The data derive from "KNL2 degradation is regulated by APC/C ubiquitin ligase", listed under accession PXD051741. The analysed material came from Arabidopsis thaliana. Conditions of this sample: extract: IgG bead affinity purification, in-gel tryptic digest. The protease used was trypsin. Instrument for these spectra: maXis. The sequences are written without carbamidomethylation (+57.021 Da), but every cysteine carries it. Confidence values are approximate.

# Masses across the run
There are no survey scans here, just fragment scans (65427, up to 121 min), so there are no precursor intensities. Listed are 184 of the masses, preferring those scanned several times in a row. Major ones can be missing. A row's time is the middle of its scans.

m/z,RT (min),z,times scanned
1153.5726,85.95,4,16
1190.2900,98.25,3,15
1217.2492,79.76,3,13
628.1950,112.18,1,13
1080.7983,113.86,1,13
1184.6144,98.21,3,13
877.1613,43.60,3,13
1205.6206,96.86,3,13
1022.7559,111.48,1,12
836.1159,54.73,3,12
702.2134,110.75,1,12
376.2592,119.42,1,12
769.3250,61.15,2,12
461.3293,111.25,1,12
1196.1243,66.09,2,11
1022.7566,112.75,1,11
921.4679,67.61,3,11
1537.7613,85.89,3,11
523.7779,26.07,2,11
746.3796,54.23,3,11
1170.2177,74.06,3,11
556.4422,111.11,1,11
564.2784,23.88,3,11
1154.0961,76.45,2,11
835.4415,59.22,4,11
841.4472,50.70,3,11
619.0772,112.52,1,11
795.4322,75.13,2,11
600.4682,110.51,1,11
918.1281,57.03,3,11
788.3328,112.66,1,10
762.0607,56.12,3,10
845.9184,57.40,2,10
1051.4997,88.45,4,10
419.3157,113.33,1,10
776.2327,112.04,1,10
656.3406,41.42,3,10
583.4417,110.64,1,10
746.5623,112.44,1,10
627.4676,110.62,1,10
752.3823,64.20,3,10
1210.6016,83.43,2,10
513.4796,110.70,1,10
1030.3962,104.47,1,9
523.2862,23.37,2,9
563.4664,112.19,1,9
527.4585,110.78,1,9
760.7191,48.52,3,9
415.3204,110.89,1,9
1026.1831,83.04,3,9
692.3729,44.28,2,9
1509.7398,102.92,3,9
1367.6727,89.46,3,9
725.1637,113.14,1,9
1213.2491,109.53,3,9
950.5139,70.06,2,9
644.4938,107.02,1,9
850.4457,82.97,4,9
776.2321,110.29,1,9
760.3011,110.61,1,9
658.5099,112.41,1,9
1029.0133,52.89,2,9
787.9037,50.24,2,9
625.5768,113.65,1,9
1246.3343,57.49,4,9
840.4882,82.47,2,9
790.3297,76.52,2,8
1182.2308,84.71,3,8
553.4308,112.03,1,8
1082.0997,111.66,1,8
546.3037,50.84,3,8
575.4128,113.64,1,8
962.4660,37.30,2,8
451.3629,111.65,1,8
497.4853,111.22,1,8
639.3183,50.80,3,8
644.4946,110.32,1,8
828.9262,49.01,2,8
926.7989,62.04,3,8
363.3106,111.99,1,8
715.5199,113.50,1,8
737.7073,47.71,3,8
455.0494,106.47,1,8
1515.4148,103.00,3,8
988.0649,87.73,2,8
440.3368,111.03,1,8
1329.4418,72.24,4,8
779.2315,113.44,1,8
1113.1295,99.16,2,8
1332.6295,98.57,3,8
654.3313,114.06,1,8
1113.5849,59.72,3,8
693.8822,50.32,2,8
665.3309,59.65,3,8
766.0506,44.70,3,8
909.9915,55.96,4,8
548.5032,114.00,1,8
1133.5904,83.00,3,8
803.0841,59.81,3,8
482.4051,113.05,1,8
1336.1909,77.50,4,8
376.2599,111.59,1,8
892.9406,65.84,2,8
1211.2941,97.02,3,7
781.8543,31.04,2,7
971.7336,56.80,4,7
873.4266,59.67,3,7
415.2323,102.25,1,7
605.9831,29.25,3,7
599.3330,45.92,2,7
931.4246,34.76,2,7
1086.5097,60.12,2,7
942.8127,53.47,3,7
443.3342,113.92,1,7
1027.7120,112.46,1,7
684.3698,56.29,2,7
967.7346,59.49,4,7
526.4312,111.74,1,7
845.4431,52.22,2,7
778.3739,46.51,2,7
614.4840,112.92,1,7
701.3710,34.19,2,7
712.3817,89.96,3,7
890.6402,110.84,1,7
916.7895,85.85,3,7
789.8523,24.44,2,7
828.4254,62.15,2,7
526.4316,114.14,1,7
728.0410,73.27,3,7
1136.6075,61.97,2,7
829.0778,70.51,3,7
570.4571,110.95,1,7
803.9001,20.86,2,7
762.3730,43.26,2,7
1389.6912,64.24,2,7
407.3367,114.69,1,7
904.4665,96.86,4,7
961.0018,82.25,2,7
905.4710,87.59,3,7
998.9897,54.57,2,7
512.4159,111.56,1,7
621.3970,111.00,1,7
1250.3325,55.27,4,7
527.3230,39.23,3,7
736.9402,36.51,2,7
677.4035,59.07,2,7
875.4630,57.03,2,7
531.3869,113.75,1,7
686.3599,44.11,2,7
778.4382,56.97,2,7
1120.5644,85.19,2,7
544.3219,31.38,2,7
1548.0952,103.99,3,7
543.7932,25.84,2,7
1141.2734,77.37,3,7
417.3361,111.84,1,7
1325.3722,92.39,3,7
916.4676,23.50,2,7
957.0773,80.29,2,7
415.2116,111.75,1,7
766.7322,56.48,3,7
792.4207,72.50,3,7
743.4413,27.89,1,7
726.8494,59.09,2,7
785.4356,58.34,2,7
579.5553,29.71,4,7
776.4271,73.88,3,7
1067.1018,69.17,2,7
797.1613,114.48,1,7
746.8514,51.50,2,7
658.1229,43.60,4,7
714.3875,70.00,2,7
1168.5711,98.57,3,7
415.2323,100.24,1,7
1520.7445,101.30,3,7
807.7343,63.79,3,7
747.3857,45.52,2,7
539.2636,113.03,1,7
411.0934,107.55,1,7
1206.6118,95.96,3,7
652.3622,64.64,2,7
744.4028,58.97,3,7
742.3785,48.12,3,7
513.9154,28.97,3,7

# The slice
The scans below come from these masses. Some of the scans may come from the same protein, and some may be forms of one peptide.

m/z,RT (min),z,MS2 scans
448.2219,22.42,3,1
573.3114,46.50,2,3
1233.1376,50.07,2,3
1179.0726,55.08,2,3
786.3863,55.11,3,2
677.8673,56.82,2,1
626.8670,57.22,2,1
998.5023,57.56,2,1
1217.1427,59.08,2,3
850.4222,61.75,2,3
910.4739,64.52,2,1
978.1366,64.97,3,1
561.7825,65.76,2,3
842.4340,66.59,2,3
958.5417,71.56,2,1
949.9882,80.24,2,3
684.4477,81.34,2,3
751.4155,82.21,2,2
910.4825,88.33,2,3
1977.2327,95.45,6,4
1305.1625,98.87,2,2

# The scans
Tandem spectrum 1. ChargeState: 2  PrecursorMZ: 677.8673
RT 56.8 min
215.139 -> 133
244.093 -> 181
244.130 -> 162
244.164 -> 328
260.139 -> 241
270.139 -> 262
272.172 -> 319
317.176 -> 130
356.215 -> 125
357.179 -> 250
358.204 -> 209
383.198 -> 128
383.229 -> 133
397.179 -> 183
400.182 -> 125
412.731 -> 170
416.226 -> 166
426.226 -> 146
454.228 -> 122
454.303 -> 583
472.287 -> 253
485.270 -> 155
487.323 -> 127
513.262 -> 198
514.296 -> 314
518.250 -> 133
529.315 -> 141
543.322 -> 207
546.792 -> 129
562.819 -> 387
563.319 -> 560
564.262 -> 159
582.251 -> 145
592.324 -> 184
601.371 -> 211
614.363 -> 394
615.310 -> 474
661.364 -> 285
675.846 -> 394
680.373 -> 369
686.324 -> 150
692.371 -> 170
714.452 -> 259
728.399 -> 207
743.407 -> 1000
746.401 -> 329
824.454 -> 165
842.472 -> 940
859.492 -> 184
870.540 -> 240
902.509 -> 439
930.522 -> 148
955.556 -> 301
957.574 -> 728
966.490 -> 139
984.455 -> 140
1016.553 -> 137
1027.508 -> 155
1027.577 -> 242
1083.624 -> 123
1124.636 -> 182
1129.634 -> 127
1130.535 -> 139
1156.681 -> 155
Interpreted peaks: {"272.172": "y2", "357.179": "int. NEL", "400.182": "b4", "412.731": "y8-H2O^2", "472.287": "y4", "485.270": "a5", "513.262": "b5", "543.322": "y5", "614.363": "y6", "743.407": "y7", "824.454": "y8-H2O", "842.472": "y8", "955.556": "y9"}
Peptide call: GVNELVEAALSPR (confidence 99%)

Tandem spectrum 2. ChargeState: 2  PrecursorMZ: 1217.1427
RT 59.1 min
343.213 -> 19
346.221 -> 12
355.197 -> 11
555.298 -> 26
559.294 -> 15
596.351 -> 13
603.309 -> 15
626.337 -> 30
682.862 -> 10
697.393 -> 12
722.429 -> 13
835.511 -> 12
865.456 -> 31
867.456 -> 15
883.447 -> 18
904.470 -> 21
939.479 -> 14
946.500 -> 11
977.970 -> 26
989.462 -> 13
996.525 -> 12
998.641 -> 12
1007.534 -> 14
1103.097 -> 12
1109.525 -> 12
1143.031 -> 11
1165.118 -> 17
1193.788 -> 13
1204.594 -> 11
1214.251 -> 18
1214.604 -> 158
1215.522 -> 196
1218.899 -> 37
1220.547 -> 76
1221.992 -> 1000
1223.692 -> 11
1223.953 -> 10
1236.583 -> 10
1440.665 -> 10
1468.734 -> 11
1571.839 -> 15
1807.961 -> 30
Interpreted peaks: {"343.213": "y3", "555.298": "b5", "596.351": "y6", "626.337": "b6", "697.393": "y7", "865.456": "b9", "904.470": "y19^2", "996.525": "y10", "1103.097": "y23^2", "1807.961": "y19"}
Peptide call: MPQVVAPAAGPIGFTPMATPGVAPR (confidence 90%)

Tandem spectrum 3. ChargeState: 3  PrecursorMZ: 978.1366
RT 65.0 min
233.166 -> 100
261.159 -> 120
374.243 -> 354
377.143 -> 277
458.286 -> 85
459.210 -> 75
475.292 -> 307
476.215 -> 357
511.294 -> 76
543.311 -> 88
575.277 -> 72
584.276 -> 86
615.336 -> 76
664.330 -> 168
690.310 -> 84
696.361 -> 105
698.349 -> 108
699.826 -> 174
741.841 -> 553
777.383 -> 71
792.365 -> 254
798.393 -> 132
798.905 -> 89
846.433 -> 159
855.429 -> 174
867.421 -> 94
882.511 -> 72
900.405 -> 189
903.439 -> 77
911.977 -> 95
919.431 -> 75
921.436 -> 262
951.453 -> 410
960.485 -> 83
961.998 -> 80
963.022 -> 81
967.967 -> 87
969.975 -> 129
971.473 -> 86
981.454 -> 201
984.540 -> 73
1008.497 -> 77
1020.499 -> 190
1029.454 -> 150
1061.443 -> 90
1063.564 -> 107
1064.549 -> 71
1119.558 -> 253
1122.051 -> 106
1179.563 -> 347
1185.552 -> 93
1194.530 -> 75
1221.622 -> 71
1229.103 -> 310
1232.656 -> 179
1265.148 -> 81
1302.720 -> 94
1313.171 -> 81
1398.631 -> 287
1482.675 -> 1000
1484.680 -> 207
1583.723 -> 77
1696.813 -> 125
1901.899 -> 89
Interpreted peaks: {"377.143": "b3", "476.215": "b4", "575.277": "b5", "690.310": "b6", "696.361": "y6", "900.405": "b8-H2O", "951.453": "y17^2", "1122.051": "y20^2", "1179.563": "y21^2", "1229.103": "y22^2", "1901.899": "y17"}
Peptide call: DFNVVDVEIPGQYFADQEVAPDHTVK (confidence 60%)

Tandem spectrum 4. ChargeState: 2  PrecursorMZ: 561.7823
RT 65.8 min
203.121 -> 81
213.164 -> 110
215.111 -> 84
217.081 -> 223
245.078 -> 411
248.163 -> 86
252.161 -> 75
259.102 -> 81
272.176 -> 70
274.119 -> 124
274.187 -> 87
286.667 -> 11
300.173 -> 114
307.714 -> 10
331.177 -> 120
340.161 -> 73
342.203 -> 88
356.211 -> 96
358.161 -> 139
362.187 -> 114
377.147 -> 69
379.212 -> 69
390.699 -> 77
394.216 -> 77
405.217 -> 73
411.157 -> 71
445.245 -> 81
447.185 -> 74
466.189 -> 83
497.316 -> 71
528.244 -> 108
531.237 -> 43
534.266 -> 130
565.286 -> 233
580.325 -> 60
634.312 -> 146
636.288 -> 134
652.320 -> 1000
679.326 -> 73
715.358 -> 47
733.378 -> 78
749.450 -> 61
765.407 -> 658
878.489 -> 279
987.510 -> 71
Interpreted peaks: {"215.111": "y2-NH3", "217.081": "a2", "245.078": "b2", "274.119": "int. SW", "358.161": "b3", "362.187": "y3-NH3", "379.212": "y3", "565.286": "y4", "634.312": "y5-H2O", "652.320": "y5", "765.407": "y6", "878.489": "y7"}
Peptide call: DELLSWFGR (confidence 99%)

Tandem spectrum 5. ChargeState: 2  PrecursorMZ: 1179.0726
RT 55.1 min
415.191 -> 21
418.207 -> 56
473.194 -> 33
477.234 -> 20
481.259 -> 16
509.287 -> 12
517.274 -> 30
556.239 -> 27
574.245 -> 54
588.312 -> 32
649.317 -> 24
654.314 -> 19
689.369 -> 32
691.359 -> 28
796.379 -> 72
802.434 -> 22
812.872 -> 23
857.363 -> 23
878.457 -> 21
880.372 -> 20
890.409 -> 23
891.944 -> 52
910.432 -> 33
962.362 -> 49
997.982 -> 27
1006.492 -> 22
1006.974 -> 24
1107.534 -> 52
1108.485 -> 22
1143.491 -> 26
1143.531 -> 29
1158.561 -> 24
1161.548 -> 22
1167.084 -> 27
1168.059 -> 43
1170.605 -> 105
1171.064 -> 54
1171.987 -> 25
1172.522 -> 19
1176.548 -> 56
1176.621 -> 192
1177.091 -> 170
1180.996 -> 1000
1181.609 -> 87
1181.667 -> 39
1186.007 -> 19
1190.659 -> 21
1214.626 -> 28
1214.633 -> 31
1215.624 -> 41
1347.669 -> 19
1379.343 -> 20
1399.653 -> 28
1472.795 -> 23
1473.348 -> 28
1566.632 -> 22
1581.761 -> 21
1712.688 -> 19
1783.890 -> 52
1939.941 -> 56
Interpreted peaks: {"418.207": "y4", "473.194": "b6", "517.274": "y5", "556.239": "b7-H2O", "574.245": "b7", "588.312": "y6", "689.369": "y7", "802.434": "y8", "857.363": "b9", "1143.491": "b12", "1143.531": "y23^2", "1214.633": "y12", "1783.890": "y17", "1939.941": "b20"}
Peptide call: AAGGSETPWGQTPVTDLTAVGEGR (confidence 90%)

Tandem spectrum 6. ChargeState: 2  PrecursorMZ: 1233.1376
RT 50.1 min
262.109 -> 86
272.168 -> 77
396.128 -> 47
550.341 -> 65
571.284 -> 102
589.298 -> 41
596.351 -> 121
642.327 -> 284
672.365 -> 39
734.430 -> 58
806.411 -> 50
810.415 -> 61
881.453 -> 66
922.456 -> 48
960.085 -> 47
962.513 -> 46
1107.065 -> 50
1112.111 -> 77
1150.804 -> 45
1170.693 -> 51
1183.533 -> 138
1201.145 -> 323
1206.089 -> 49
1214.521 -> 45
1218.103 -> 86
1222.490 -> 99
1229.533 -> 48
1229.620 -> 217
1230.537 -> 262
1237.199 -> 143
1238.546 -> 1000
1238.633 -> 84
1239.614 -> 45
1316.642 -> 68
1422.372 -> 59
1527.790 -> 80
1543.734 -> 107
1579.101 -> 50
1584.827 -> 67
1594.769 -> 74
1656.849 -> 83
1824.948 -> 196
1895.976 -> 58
Interpreted peaks: {"272.168": "y2", "571.284": "b5", "596.351": "y6", "642.327": "b6", "810.415": "b8", "881.453": "b9", "1527.790": "y15", "1584.827": "y16"}
Peptide call: M(ox)PQVVAPAAGPIGFTPM(ox)ATPGVAPR (confidence 90%)

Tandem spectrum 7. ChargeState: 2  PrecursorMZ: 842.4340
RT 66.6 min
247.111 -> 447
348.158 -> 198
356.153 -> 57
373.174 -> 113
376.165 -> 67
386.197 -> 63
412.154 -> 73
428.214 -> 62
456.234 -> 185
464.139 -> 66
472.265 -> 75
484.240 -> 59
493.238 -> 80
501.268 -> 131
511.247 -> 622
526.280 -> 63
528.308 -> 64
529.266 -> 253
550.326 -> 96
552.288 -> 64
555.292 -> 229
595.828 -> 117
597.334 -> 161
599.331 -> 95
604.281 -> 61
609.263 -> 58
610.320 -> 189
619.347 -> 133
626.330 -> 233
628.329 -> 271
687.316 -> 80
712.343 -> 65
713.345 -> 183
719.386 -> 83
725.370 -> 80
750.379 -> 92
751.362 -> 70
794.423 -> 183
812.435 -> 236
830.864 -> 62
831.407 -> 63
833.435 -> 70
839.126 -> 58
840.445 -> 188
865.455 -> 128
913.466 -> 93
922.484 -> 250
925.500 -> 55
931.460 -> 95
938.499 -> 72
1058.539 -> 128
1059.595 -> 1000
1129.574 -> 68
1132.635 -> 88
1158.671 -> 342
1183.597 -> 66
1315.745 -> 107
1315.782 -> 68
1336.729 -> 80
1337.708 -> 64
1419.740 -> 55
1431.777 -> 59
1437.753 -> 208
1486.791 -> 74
Against scan 2, this peptide measures about 749.42 Da lighter. The peaks in common include that scan's b5, b6 and b9. Shifted by that mass: scan 2's y10 to 247.111 (y2 here), y19 to 1058.539 (y11 here).
Interpreted peaks: {"247.111": "y2", "348.158": "y3", "456.234": "b4", "555.292": "b5", "626.330": "b6", "794.423": "b8", "833.435": "prec-H2O^2", "865.455": "b9", "922.484": "b10", "1058.539": "y11", "1129.574": "y12", "1132.635": "b12", "1336.729": "b14", "1419.740": "b15-H2O", "1437.753": "b15"}
Peptide call: MPQVVAPAAGPIGFTPM (confidence 99%)

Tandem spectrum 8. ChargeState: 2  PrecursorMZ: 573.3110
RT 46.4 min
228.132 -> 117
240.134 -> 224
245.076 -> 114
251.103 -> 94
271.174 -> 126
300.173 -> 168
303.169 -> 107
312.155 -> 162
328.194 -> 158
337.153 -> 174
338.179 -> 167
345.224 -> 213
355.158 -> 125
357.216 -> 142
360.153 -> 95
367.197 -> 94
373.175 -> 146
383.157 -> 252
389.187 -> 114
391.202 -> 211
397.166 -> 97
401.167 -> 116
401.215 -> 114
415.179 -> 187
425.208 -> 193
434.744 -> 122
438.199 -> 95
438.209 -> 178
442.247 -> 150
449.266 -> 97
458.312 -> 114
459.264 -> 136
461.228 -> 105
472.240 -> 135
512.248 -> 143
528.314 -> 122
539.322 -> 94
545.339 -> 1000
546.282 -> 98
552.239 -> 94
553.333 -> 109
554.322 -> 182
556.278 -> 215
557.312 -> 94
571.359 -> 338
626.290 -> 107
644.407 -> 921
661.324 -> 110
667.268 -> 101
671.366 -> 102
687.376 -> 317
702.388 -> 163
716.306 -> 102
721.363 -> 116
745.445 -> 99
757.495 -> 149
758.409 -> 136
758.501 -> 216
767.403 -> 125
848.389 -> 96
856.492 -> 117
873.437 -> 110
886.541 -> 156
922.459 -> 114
Interpreted peaks: {"271.174": "y2-NH3", "328.194": "y3-NH3", "345.224": "y3", "357.216": "int. VSLG", "458.312": "y4", "528.314": "y5-NH3", "545.339": "y5", "644.407": "y6", "757.495": "y7", "886.541": "y8"}
Peptide call: GSDELVSLGLR (confidence 99%)

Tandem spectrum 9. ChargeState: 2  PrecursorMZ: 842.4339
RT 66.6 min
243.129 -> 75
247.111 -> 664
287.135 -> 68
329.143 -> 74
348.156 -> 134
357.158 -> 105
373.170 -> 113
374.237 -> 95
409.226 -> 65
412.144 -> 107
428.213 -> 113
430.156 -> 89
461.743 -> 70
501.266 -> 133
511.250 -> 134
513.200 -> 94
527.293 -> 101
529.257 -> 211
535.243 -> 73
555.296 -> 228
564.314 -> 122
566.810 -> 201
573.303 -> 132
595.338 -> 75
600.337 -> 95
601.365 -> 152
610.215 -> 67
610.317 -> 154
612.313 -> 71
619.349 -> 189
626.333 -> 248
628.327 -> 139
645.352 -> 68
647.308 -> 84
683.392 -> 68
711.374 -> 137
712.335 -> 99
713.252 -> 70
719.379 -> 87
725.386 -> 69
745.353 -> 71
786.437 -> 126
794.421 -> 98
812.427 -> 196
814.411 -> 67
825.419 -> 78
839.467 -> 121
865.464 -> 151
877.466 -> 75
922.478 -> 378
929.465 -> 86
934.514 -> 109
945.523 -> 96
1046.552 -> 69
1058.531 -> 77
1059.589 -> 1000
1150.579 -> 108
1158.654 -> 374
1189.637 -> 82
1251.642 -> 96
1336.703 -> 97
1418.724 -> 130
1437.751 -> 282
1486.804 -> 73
The same precursor as scan 7 and at about the same time. Recurring here: scan 7's b8, b9, b10, b14, b15, y2, y3 and y11.
Interpreted peaks: {"247.111": "y2", "348.156": "y3", "357.158": "b3", "555.296": "b5", "626.333": "b6", "794.421": "b8", "865.464": "b9", "922.478": "b10", "1058.531": "y11", "1189.637": "b13", "1336.703": "b14", "1437.751": "b15"}
Peptide call: MPQVVAPAAGPIGFTPM (confidence 99%)

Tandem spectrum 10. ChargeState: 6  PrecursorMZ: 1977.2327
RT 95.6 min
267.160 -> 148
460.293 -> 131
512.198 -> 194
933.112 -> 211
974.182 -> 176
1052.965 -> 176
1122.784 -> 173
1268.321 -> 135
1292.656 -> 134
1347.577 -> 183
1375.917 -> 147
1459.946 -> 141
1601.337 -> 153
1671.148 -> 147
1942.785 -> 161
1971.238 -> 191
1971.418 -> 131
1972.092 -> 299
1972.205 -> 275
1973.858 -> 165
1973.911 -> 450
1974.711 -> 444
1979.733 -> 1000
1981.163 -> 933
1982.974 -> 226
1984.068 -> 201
Interpreted peaks: no assignments
Peptide call: none found

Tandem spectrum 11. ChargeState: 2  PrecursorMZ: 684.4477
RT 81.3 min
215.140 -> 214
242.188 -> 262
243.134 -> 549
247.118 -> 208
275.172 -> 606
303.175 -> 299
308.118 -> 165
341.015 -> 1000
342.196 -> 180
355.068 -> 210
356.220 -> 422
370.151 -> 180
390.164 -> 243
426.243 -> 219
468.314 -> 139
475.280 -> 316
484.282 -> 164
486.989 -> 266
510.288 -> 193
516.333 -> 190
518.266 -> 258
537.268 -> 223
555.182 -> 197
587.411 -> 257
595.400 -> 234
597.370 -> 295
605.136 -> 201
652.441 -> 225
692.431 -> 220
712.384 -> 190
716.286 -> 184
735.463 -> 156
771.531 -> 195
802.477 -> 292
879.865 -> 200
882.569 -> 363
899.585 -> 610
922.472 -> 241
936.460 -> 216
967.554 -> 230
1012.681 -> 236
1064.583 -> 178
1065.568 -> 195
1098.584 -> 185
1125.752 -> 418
Interpreted peaks: {"215.140": "a2", "242.188": "y2-H2O", "243.134": "b2", "356.220": "b3", "468.314": "int. LLQL", "587.411": "y5", "597.370": "b5", "692.431": "b6-H2O", "771.531": "y7", "882.569": "y8-NH3", "899.585": "y8", "1012.681": "y9", "1125.752": "y10"}
Peptide call: IELLQLATLLLK (confidence 90%)

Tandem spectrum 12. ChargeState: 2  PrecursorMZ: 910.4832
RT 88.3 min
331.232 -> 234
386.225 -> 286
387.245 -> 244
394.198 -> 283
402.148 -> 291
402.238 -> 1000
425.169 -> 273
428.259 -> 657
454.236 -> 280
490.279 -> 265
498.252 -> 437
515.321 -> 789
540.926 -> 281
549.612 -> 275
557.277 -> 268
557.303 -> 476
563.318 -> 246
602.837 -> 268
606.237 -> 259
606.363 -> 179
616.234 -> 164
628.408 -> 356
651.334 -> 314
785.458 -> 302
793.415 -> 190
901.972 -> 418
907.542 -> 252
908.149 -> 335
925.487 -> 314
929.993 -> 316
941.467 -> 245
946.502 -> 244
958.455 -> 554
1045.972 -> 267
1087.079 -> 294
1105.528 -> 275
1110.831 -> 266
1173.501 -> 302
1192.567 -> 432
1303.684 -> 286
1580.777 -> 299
Interpreted peaks: {"402.238": "b3", "428.259": "y4", "515.321": "b4", "557.303": "y5", "628.408": "b5", "901.972": "prec-NH3^2", "958.455": "y9", "1105.528": "y10", "1192.567": "y11"}
Peptide call: (+26)-VLYLLSFDTANEPVGR (confidence 40%)

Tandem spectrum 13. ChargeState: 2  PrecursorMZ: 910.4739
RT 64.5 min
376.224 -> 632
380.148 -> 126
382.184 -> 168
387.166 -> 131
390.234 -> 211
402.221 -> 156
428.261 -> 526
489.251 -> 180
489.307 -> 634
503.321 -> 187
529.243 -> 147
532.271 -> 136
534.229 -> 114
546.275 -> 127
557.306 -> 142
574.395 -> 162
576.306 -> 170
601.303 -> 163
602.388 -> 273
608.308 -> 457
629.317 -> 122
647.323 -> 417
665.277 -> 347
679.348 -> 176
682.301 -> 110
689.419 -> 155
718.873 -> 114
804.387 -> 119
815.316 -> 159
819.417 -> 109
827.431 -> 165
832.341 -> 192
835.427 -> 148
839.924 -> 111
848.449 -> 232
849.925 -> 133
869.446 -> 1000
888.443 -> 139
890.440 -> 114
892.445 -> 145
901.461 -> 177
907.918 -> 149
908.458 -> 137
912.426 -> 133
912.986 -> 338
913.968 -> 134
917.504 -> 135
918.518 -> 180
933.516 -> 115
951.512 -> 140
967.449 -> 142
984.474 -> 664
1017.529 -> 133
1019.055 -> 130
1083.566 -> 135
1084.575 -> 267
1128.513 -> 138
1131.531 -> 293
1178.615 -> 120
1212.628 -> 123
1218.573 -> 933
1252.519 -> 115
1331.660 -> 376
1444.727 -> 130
Interpreted peaks: {"376.224": "b3", "428.261": "y4", "489.307": "b4", "503.321": "int. LYLL", "557.306": "y5", "574.395": "a5", "602.388": "b5", "689.419": "b6", "869.446": "y8", "901.461": "prec-H2O^2", "933.516": "b8-H2O", "951.512": "b8", "967.449": "y9-NH3", "984.474": "y9", "1131.531": "y10", "1218.573": "y11", "1331.660": "y12", "1444.727": "y13"}
Peptide call: VLYLLSFDPTNEPVGR (confidence 90%)

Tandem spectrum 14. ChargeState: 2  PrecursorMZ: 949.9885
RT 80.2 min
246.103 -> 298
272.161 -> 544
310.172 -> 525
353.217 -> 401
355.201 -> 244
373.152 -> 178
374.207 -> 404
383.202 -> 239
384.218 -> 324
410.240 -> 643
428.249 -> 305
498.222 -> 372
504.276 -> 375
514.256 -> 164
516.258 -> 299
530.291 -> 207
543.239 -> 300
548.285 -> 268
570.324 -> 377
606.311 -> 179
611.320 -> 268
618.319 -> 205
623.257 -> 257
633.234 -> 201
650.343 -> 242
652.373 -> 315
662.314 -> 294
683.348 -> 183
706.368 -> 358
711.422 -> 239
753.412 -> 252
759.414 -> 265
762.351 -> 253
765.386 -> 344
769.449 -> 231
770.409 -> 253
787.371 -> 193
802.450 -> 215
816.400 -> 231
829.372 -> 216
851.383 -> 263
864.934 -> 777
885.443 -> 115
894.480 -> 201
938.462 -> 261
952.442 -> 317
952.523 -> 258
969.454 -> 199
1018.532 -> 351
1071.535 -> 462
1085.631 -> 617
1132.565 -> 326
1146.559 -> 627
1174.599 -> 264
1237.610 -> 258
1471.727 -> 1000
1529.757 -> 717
Interpreted peaks: {"272.161": "b3", "310.172": "y2", "353.217": "b4-H2O", "410.240": "b5-H2O", "428.249": "b5", "498.222": "int. PDIGD", "570.324": "y4", "753.412": "b8", "864.934": "y15^2", "1071.535": "y8-H2O", "1146.559": "y9", "1471.727": "y12"}
Peptide call: AVTVGPDIGDFWALFYK (confidence 90%)

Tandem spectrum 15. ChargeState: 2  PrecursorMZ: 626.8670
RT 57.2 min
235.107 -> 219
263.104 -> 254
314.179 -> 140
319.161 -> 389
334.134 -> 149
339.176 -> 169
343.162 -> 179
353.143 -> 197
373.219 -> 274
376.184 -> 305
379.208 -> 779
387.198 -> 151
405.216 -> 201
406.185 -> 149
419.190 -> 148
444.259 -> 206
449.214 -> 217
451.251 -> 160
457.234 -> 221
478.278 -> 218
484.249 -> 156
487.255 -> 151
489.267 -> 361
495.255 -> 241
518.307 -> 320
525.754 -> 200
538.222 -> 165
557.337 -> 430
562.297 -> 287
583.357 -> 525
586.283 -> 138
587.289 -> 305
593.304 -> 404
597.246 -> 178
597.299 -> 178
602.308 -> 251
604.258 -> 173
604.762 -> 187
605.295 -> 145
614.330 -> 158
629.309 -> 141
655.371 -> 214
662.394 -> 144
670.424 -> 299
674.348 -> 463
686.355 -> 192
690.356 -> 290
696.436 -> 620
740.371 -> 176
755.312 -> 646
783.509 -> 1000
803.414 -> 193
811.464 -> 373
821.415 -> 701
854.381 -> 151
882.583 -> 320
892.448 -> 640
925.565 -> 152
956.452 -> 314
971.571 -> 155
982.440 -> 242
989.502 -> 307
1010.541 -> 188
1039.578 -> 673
Interpreted peaks: {"373.219": "y3", "583.357": "y5", "696.436": "y6", "811.464": "y7", "1039.578": "y9"}
Peptide call: LVDLDLPIPTR picked at isotope +1 (confidence 75%)

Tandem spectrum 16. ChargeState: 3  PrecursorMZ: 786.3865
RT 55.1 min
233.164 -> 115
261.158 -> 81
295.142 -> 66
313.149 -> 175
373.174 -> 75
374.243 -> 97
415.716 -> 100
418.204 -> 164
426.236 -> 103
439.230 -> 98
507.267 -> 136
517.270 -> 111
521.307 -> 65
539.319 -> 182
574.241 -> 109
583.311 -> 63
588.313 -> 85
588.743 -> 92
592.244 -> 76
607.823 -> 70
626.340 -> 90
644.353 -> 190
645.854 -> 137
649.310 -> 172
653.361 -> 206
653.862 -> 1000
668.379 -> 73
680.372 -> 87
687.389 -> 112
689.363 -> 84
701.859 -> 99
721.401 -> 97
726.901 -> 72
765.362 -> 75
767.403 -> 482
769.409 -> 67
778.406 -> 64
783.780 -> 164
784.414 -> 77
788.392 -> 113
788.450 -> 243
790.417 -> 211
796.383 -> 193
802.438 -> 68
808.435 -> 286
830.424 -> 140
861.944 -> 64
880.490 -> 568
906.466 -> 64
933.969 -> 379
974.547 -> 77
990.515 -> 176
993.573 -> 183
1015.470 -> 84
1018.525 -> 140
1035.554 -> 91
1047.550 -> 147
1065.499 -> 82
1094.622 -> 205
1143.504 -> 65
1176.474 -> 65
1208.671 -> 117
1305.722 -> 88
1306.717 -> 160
The same neutral mass as scan 5, at another charge and at about the same time. Recurring here: that scan's b7, b12, y4, y5, y6, y7 and y8.
Interpreted peaks: {"418.204": "y4", "517.270": "y5", "574.241": "b7", "588.313": "y6", "607.823": "y12^2", "689.363": "y7", "802.438": "y8", "933.969": "y18-H2O^2", "1018.525": "y10", "1143.504": "b12"}
Peptide call: AAGGSETPWGQTPVTDLTAVGEGR (confidence 90%)

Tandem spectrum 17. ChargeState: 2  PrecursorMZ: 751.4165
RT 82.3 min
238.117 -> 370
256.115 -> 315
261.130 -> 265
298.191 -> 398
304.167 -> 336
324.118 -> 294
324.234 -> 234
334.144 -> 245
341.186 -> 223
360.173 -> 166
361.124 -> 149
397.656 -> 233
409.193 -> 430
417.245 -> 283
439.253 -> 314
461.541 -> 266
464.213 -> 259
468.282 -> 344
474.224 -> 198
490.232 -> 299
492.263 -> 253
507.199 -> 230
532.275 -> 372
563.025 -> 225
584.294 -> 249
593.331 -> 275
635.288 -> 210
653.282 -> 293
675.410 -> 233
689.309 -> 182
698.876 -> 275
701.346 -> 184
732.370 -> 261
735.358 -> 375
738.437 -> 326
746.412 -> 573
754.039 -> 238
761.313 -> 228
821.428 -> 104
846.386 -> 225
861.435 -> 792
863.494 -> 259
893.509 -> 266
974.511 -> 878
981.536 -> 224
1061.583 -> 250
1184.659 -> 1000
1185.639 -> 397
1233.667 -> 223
Interpreted peaks: {"304.167": "y2", "532.275": "y4", "746.412": "y6", "861.435": "y7", "974.511": "y8", "1184.659": "y10"}
Peptide call: GLFPLIDTLLDER (confidence 99%)

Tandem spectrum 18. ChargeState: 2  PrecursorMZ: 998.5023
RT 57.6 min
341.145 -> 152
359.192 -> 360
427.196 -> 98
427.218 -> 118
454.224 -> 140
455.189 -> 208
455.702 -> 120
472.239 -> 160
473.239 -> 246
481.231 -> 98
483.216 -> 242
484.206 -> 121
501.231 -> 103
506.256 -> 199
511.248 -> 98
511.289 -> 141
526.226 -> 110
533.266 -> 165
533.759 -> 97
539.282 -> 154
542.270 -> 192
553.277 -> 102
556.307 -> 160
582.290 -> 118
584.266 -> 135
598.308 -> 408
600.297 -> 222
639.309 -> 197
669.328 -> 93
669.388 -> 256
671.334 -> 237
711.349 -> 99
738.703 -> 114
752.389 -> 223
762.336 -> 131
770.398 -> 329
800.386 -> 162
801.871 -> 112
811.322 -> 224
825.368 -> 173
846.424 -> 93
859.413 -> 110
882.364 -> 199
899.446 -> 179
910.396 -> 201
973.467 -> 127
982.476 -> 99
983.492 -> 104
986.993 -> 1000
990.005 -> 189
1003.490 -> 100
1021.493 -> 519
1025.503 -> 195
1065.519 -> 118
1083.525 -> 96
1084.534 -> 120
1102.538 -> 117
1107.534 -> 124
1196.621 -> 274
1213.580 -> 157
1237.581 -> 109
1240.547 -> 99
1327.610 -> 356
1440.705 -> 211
Interpreted peaks: {"359.192": "y3", "506.256": "y4", "539.282": "b6-NH3", "556.307": "b6", "669.328": "y5", "669.388": "b7", "990.005": "prec-NH3^2", "1025.503": "y8", "1213.580": "y10", "1327.610": "y11", "1440.705": "y12"}
Peptide call: ASGLNLINSTNLEYFPDK (confidence 90%)

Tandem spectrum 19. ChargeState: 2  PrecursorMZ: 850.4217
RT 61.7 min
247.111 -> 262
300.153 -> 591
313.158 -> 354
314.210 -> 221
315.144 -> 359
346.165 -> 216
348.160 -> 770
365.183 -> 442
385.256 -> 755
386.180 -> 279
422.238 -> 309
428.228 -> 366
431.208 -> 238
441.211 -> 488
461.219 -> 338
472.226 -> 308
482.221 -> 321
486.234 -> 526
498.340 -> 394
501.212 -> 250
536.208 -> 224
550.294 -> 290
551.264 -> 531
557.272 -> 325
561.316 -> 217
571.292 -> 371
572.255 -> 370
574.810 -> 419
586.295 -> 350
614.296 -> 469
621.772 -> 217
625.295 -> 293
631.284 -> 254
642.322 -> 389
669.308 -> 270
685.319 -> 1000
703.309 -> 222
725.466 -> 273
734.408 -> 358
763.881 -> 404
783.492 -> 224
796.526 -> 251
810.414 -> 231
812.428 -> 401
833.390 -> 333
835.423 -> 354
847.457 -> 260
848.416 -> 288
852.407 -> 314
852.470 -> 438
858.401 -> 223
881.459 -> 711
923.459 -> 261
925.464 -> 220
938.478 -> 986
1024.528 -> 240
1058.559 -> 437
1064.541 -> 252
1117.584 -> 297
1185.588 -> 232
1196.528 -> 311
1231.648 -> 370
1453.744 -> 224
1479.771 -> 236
Against scan 7, the neutral mass is about 15.98 Da heavier. Recurring here: that scan's y2 and y3. Shifted by that mass: that scan's b8 to 810.414, b10 to 938.478, b15 to 1453.744.
Interpreted peaks: {"247.111": "y2", "348.160": "y3", "472.226": "b4", "571.292": "b5", "625.295": "b6-NH3", "642.322": "b6", "810.414": "b8", "881.459": "b9", "938.478": "b10", "1453.744": "b15"}
Peptide call: M(ox)PQVVAPAAGPIGFTPM (confidence 90%)

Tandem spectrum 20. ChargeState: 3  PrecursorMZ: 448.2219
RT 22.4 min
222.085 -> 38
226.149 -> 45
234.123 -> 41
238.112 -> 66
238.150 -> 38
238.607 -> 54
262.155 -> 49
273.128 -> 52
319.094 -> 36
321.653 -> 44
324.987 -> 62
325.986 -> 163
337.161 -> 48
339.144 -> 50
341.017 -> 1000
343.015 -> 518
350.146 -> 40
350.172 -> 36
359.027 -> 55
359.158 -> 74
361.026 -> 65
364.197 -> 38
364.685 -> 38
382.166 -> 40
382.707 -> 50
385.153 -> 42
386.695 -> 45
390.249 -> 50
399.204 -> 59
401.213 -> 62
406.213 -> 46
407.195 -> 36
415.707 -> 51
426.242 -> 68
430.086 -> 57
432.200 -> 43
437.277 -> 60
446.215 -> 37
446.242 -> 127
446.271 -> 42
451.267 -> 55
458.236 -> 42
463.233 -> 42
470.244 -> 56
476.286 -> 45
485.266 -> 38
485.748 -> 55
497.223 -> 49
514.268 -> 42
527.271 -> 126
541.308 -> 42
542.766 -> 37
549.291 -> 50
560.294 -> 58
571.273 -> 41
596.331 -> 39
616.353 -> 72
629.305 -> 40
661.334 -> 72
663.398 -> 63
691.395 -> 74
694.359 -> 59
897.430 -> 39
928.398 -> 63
Interpreted peaks: {"262.155": "y2", "399.204": "y3", "426.242": "b4", "527.271": "y4", "571.273": "y9-NH3^2"}
Peptide call: SPIQNFEQHSR (confidence 90%)

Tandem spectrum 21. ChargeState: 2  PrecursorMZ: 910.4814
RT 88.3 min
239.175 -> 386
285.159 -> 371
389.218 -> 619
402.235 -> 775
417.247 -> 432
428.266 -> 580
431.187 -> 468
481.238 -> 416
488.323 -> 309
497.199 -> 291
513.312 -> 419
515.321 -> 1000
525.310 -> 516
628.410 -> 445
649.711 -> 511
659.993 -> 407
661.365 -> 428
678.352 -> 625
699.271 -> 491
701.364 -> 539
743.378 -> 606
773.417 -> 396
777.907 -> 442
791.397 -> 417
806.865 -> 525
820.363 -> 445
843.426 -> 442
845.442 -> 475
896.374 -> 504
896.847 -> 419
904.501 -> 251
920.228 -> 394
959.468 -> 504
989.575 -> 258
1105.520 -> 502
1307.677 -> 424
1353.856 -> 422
Interpreted peaks: {"239.175": "b2", "402.235": "b3", "428.266": "y4", "515.321": "b4", "628.410": "b5", "701.364": "y13-NH3^2", "791.397": "y14^2", "843.426": "y8", "1105.520": "y10"}
Peptide call: (+26)-VLYLLSFDTANEPVGR (confidence 40%)

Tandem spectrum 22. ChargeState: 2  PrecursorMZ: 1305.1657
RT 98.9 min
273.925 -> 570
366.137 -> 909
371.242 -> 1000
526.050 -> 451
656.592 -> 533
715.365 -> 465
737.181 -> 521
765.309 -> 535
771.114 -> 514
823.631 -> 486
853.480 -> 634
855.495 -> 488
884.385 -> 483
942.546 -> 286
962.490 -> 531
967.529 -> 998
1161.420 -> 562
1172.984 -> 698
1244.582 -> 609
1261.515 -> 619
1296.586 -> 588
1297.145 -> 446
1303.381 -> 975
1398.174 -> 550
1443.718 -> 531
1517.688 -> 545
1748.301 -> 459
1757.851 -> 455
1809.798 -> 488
Interpreted peaks: {"371.242": "y3", "853.480": "y8", "967.529": "y9"}
Peptide call: SFQDVVEYLATELFNPNASIPVR (confidence 60%)

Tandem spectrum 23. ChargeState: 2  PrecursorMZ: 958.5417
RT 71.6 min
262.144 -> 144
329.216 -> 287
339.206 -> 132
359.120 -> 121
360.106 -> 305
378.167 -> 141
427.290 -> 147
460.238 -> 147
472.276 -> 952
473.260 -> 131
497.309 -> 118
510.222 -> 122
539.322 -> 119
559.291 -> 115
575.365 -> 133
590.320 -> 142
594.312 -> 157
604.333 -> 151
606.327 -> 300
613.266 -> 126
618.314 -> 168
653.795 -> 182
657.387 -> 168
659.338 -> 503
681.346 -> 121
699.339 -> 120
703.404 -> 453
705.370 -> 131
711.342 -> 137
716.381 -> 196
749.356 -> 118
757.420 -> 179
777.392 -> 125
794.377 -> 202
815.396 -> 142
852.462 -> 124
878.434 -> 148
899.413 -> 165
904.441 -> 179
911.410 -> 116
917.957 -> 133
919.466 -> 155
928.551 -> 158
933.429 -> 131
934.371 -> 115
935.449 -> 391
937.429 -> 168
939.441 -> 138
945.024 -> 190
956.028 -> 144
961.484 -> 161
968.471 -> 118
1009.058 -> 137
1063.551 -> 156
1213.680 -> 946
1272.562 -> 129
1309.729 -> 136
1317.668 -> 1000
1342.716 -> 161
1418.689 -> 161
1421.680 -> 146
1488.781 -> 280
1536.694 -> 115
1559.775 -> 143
Interpreted peaks: {"262.144": "y2", "378.167": "int. TFE", "427.290": "b4", "472.276": "y4", "703.404": "b6", "852.462": "y15^2", "928.551": "y8", "1213.680": "y11", "1342.716": "y12"}
Peptide call: LVLTFEPSTPFLVPLDK (confidence 90%)

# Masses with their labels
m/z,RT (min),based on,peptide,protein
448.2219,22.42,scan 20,SPIQNFEQHSR,Uncharacterized protein (A0A5S9WZ03)
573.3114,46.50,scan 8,GSDELVSLGLR,Uncharacterized protein (A0A5S9WZ03)
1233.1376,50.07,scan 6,M(ox)PQVVAPAAGPIGFTPM(ox)ATPGVAPR,SEC31B
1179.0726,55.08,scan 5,AAGGSETPWGQTPVTDLTAVGEGR,STA1
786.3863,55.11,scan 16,AAGGSETPWGQTPVTDLTAVGEGR,STA1
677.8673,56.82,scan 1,GVNELVEAALSPR,Uncharacterized protein (A0A5S9WZ03)
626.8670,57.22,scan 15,LVDLDLPIPTR picked at isotope +1 (uncertain),"Uncharacterized protein (A0A5S9WZ03), if the peptide is right"
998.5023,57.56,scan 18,ASGLNLINSTNLEYFPDK,Uncharacterized protein (A0A5S9WZ03)
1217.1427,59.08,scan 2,MPQVVAPAAGPIGFTPMATPGVAPR,SEC31B
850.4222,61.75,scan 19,M(ox)PQVVAPAAGPIGFTPM,SEC31B
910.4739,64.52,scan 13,VLYLLSFDPTNEPVGR,a variant or close relative of Uncharacterized protein (A0A5S9WZ03)
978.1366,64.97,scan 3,DFNVVDVEIPGQYFADQEVAPDHTVK (uncertain),"Uncharacterized protein (A0A5S9WZ03), if the peptide is right"
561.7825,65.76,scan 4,DELLSWFGR,Uncharacterized protein (A0A5S9WZ03)
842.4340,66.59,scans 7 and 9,MPQVVAPAAGPIGFTPM,SEC31B
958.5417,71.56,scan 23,LVLTFEPSTPFLVPLDK,Uncharacterized protein (A0A5S9WZ03)
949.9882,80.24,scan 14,AVTVGPDIGDFWALFYK,STA1
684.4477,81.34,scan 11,IELLQLATLLLK,Uncharacterized protein (A0A5S9WZ03)
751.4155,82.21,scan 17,GLFPLIDTLLDER,Uncharacterized protein (A0A5S9WZ03)
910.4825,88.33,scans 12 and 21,(+26)-VLYLLSFDTANEPVGR (only a guess),"Uncharacterized protein (A0A5S9WZ03), if the peptide is right"
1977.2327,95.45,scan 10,unassigned,-
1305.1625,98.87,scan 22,SFQDVVEYLATELFNPNASIPVR (uncertain),"Uncharacterized protein (A0A5S9WZ03), if the peptide is right"

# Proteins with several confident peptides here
- Scans 1, 4, 8, 11, 13, 17, 18, 20 and 23: 9 peptides of Uncharacterized protein (C24_LOCUS7997, A0A5S9WZ03) or of its close relatives. Scans 3, 12, 15, 21 and 22 may belong here too.
- Scans 2, 6, 7, 9 and 19: 2 peptides of Protein transport protein SEC31 homolog B (SEC31B, Q8L611). These scans cover residues 934-958 of its 1104 residues.
- Scans 5, 14 and 16: 2 peptides of Protein STABILIZED1 (STA1, Q9ZT71). These scans cover residues 302-325 and 952-968 of its 1029 residues.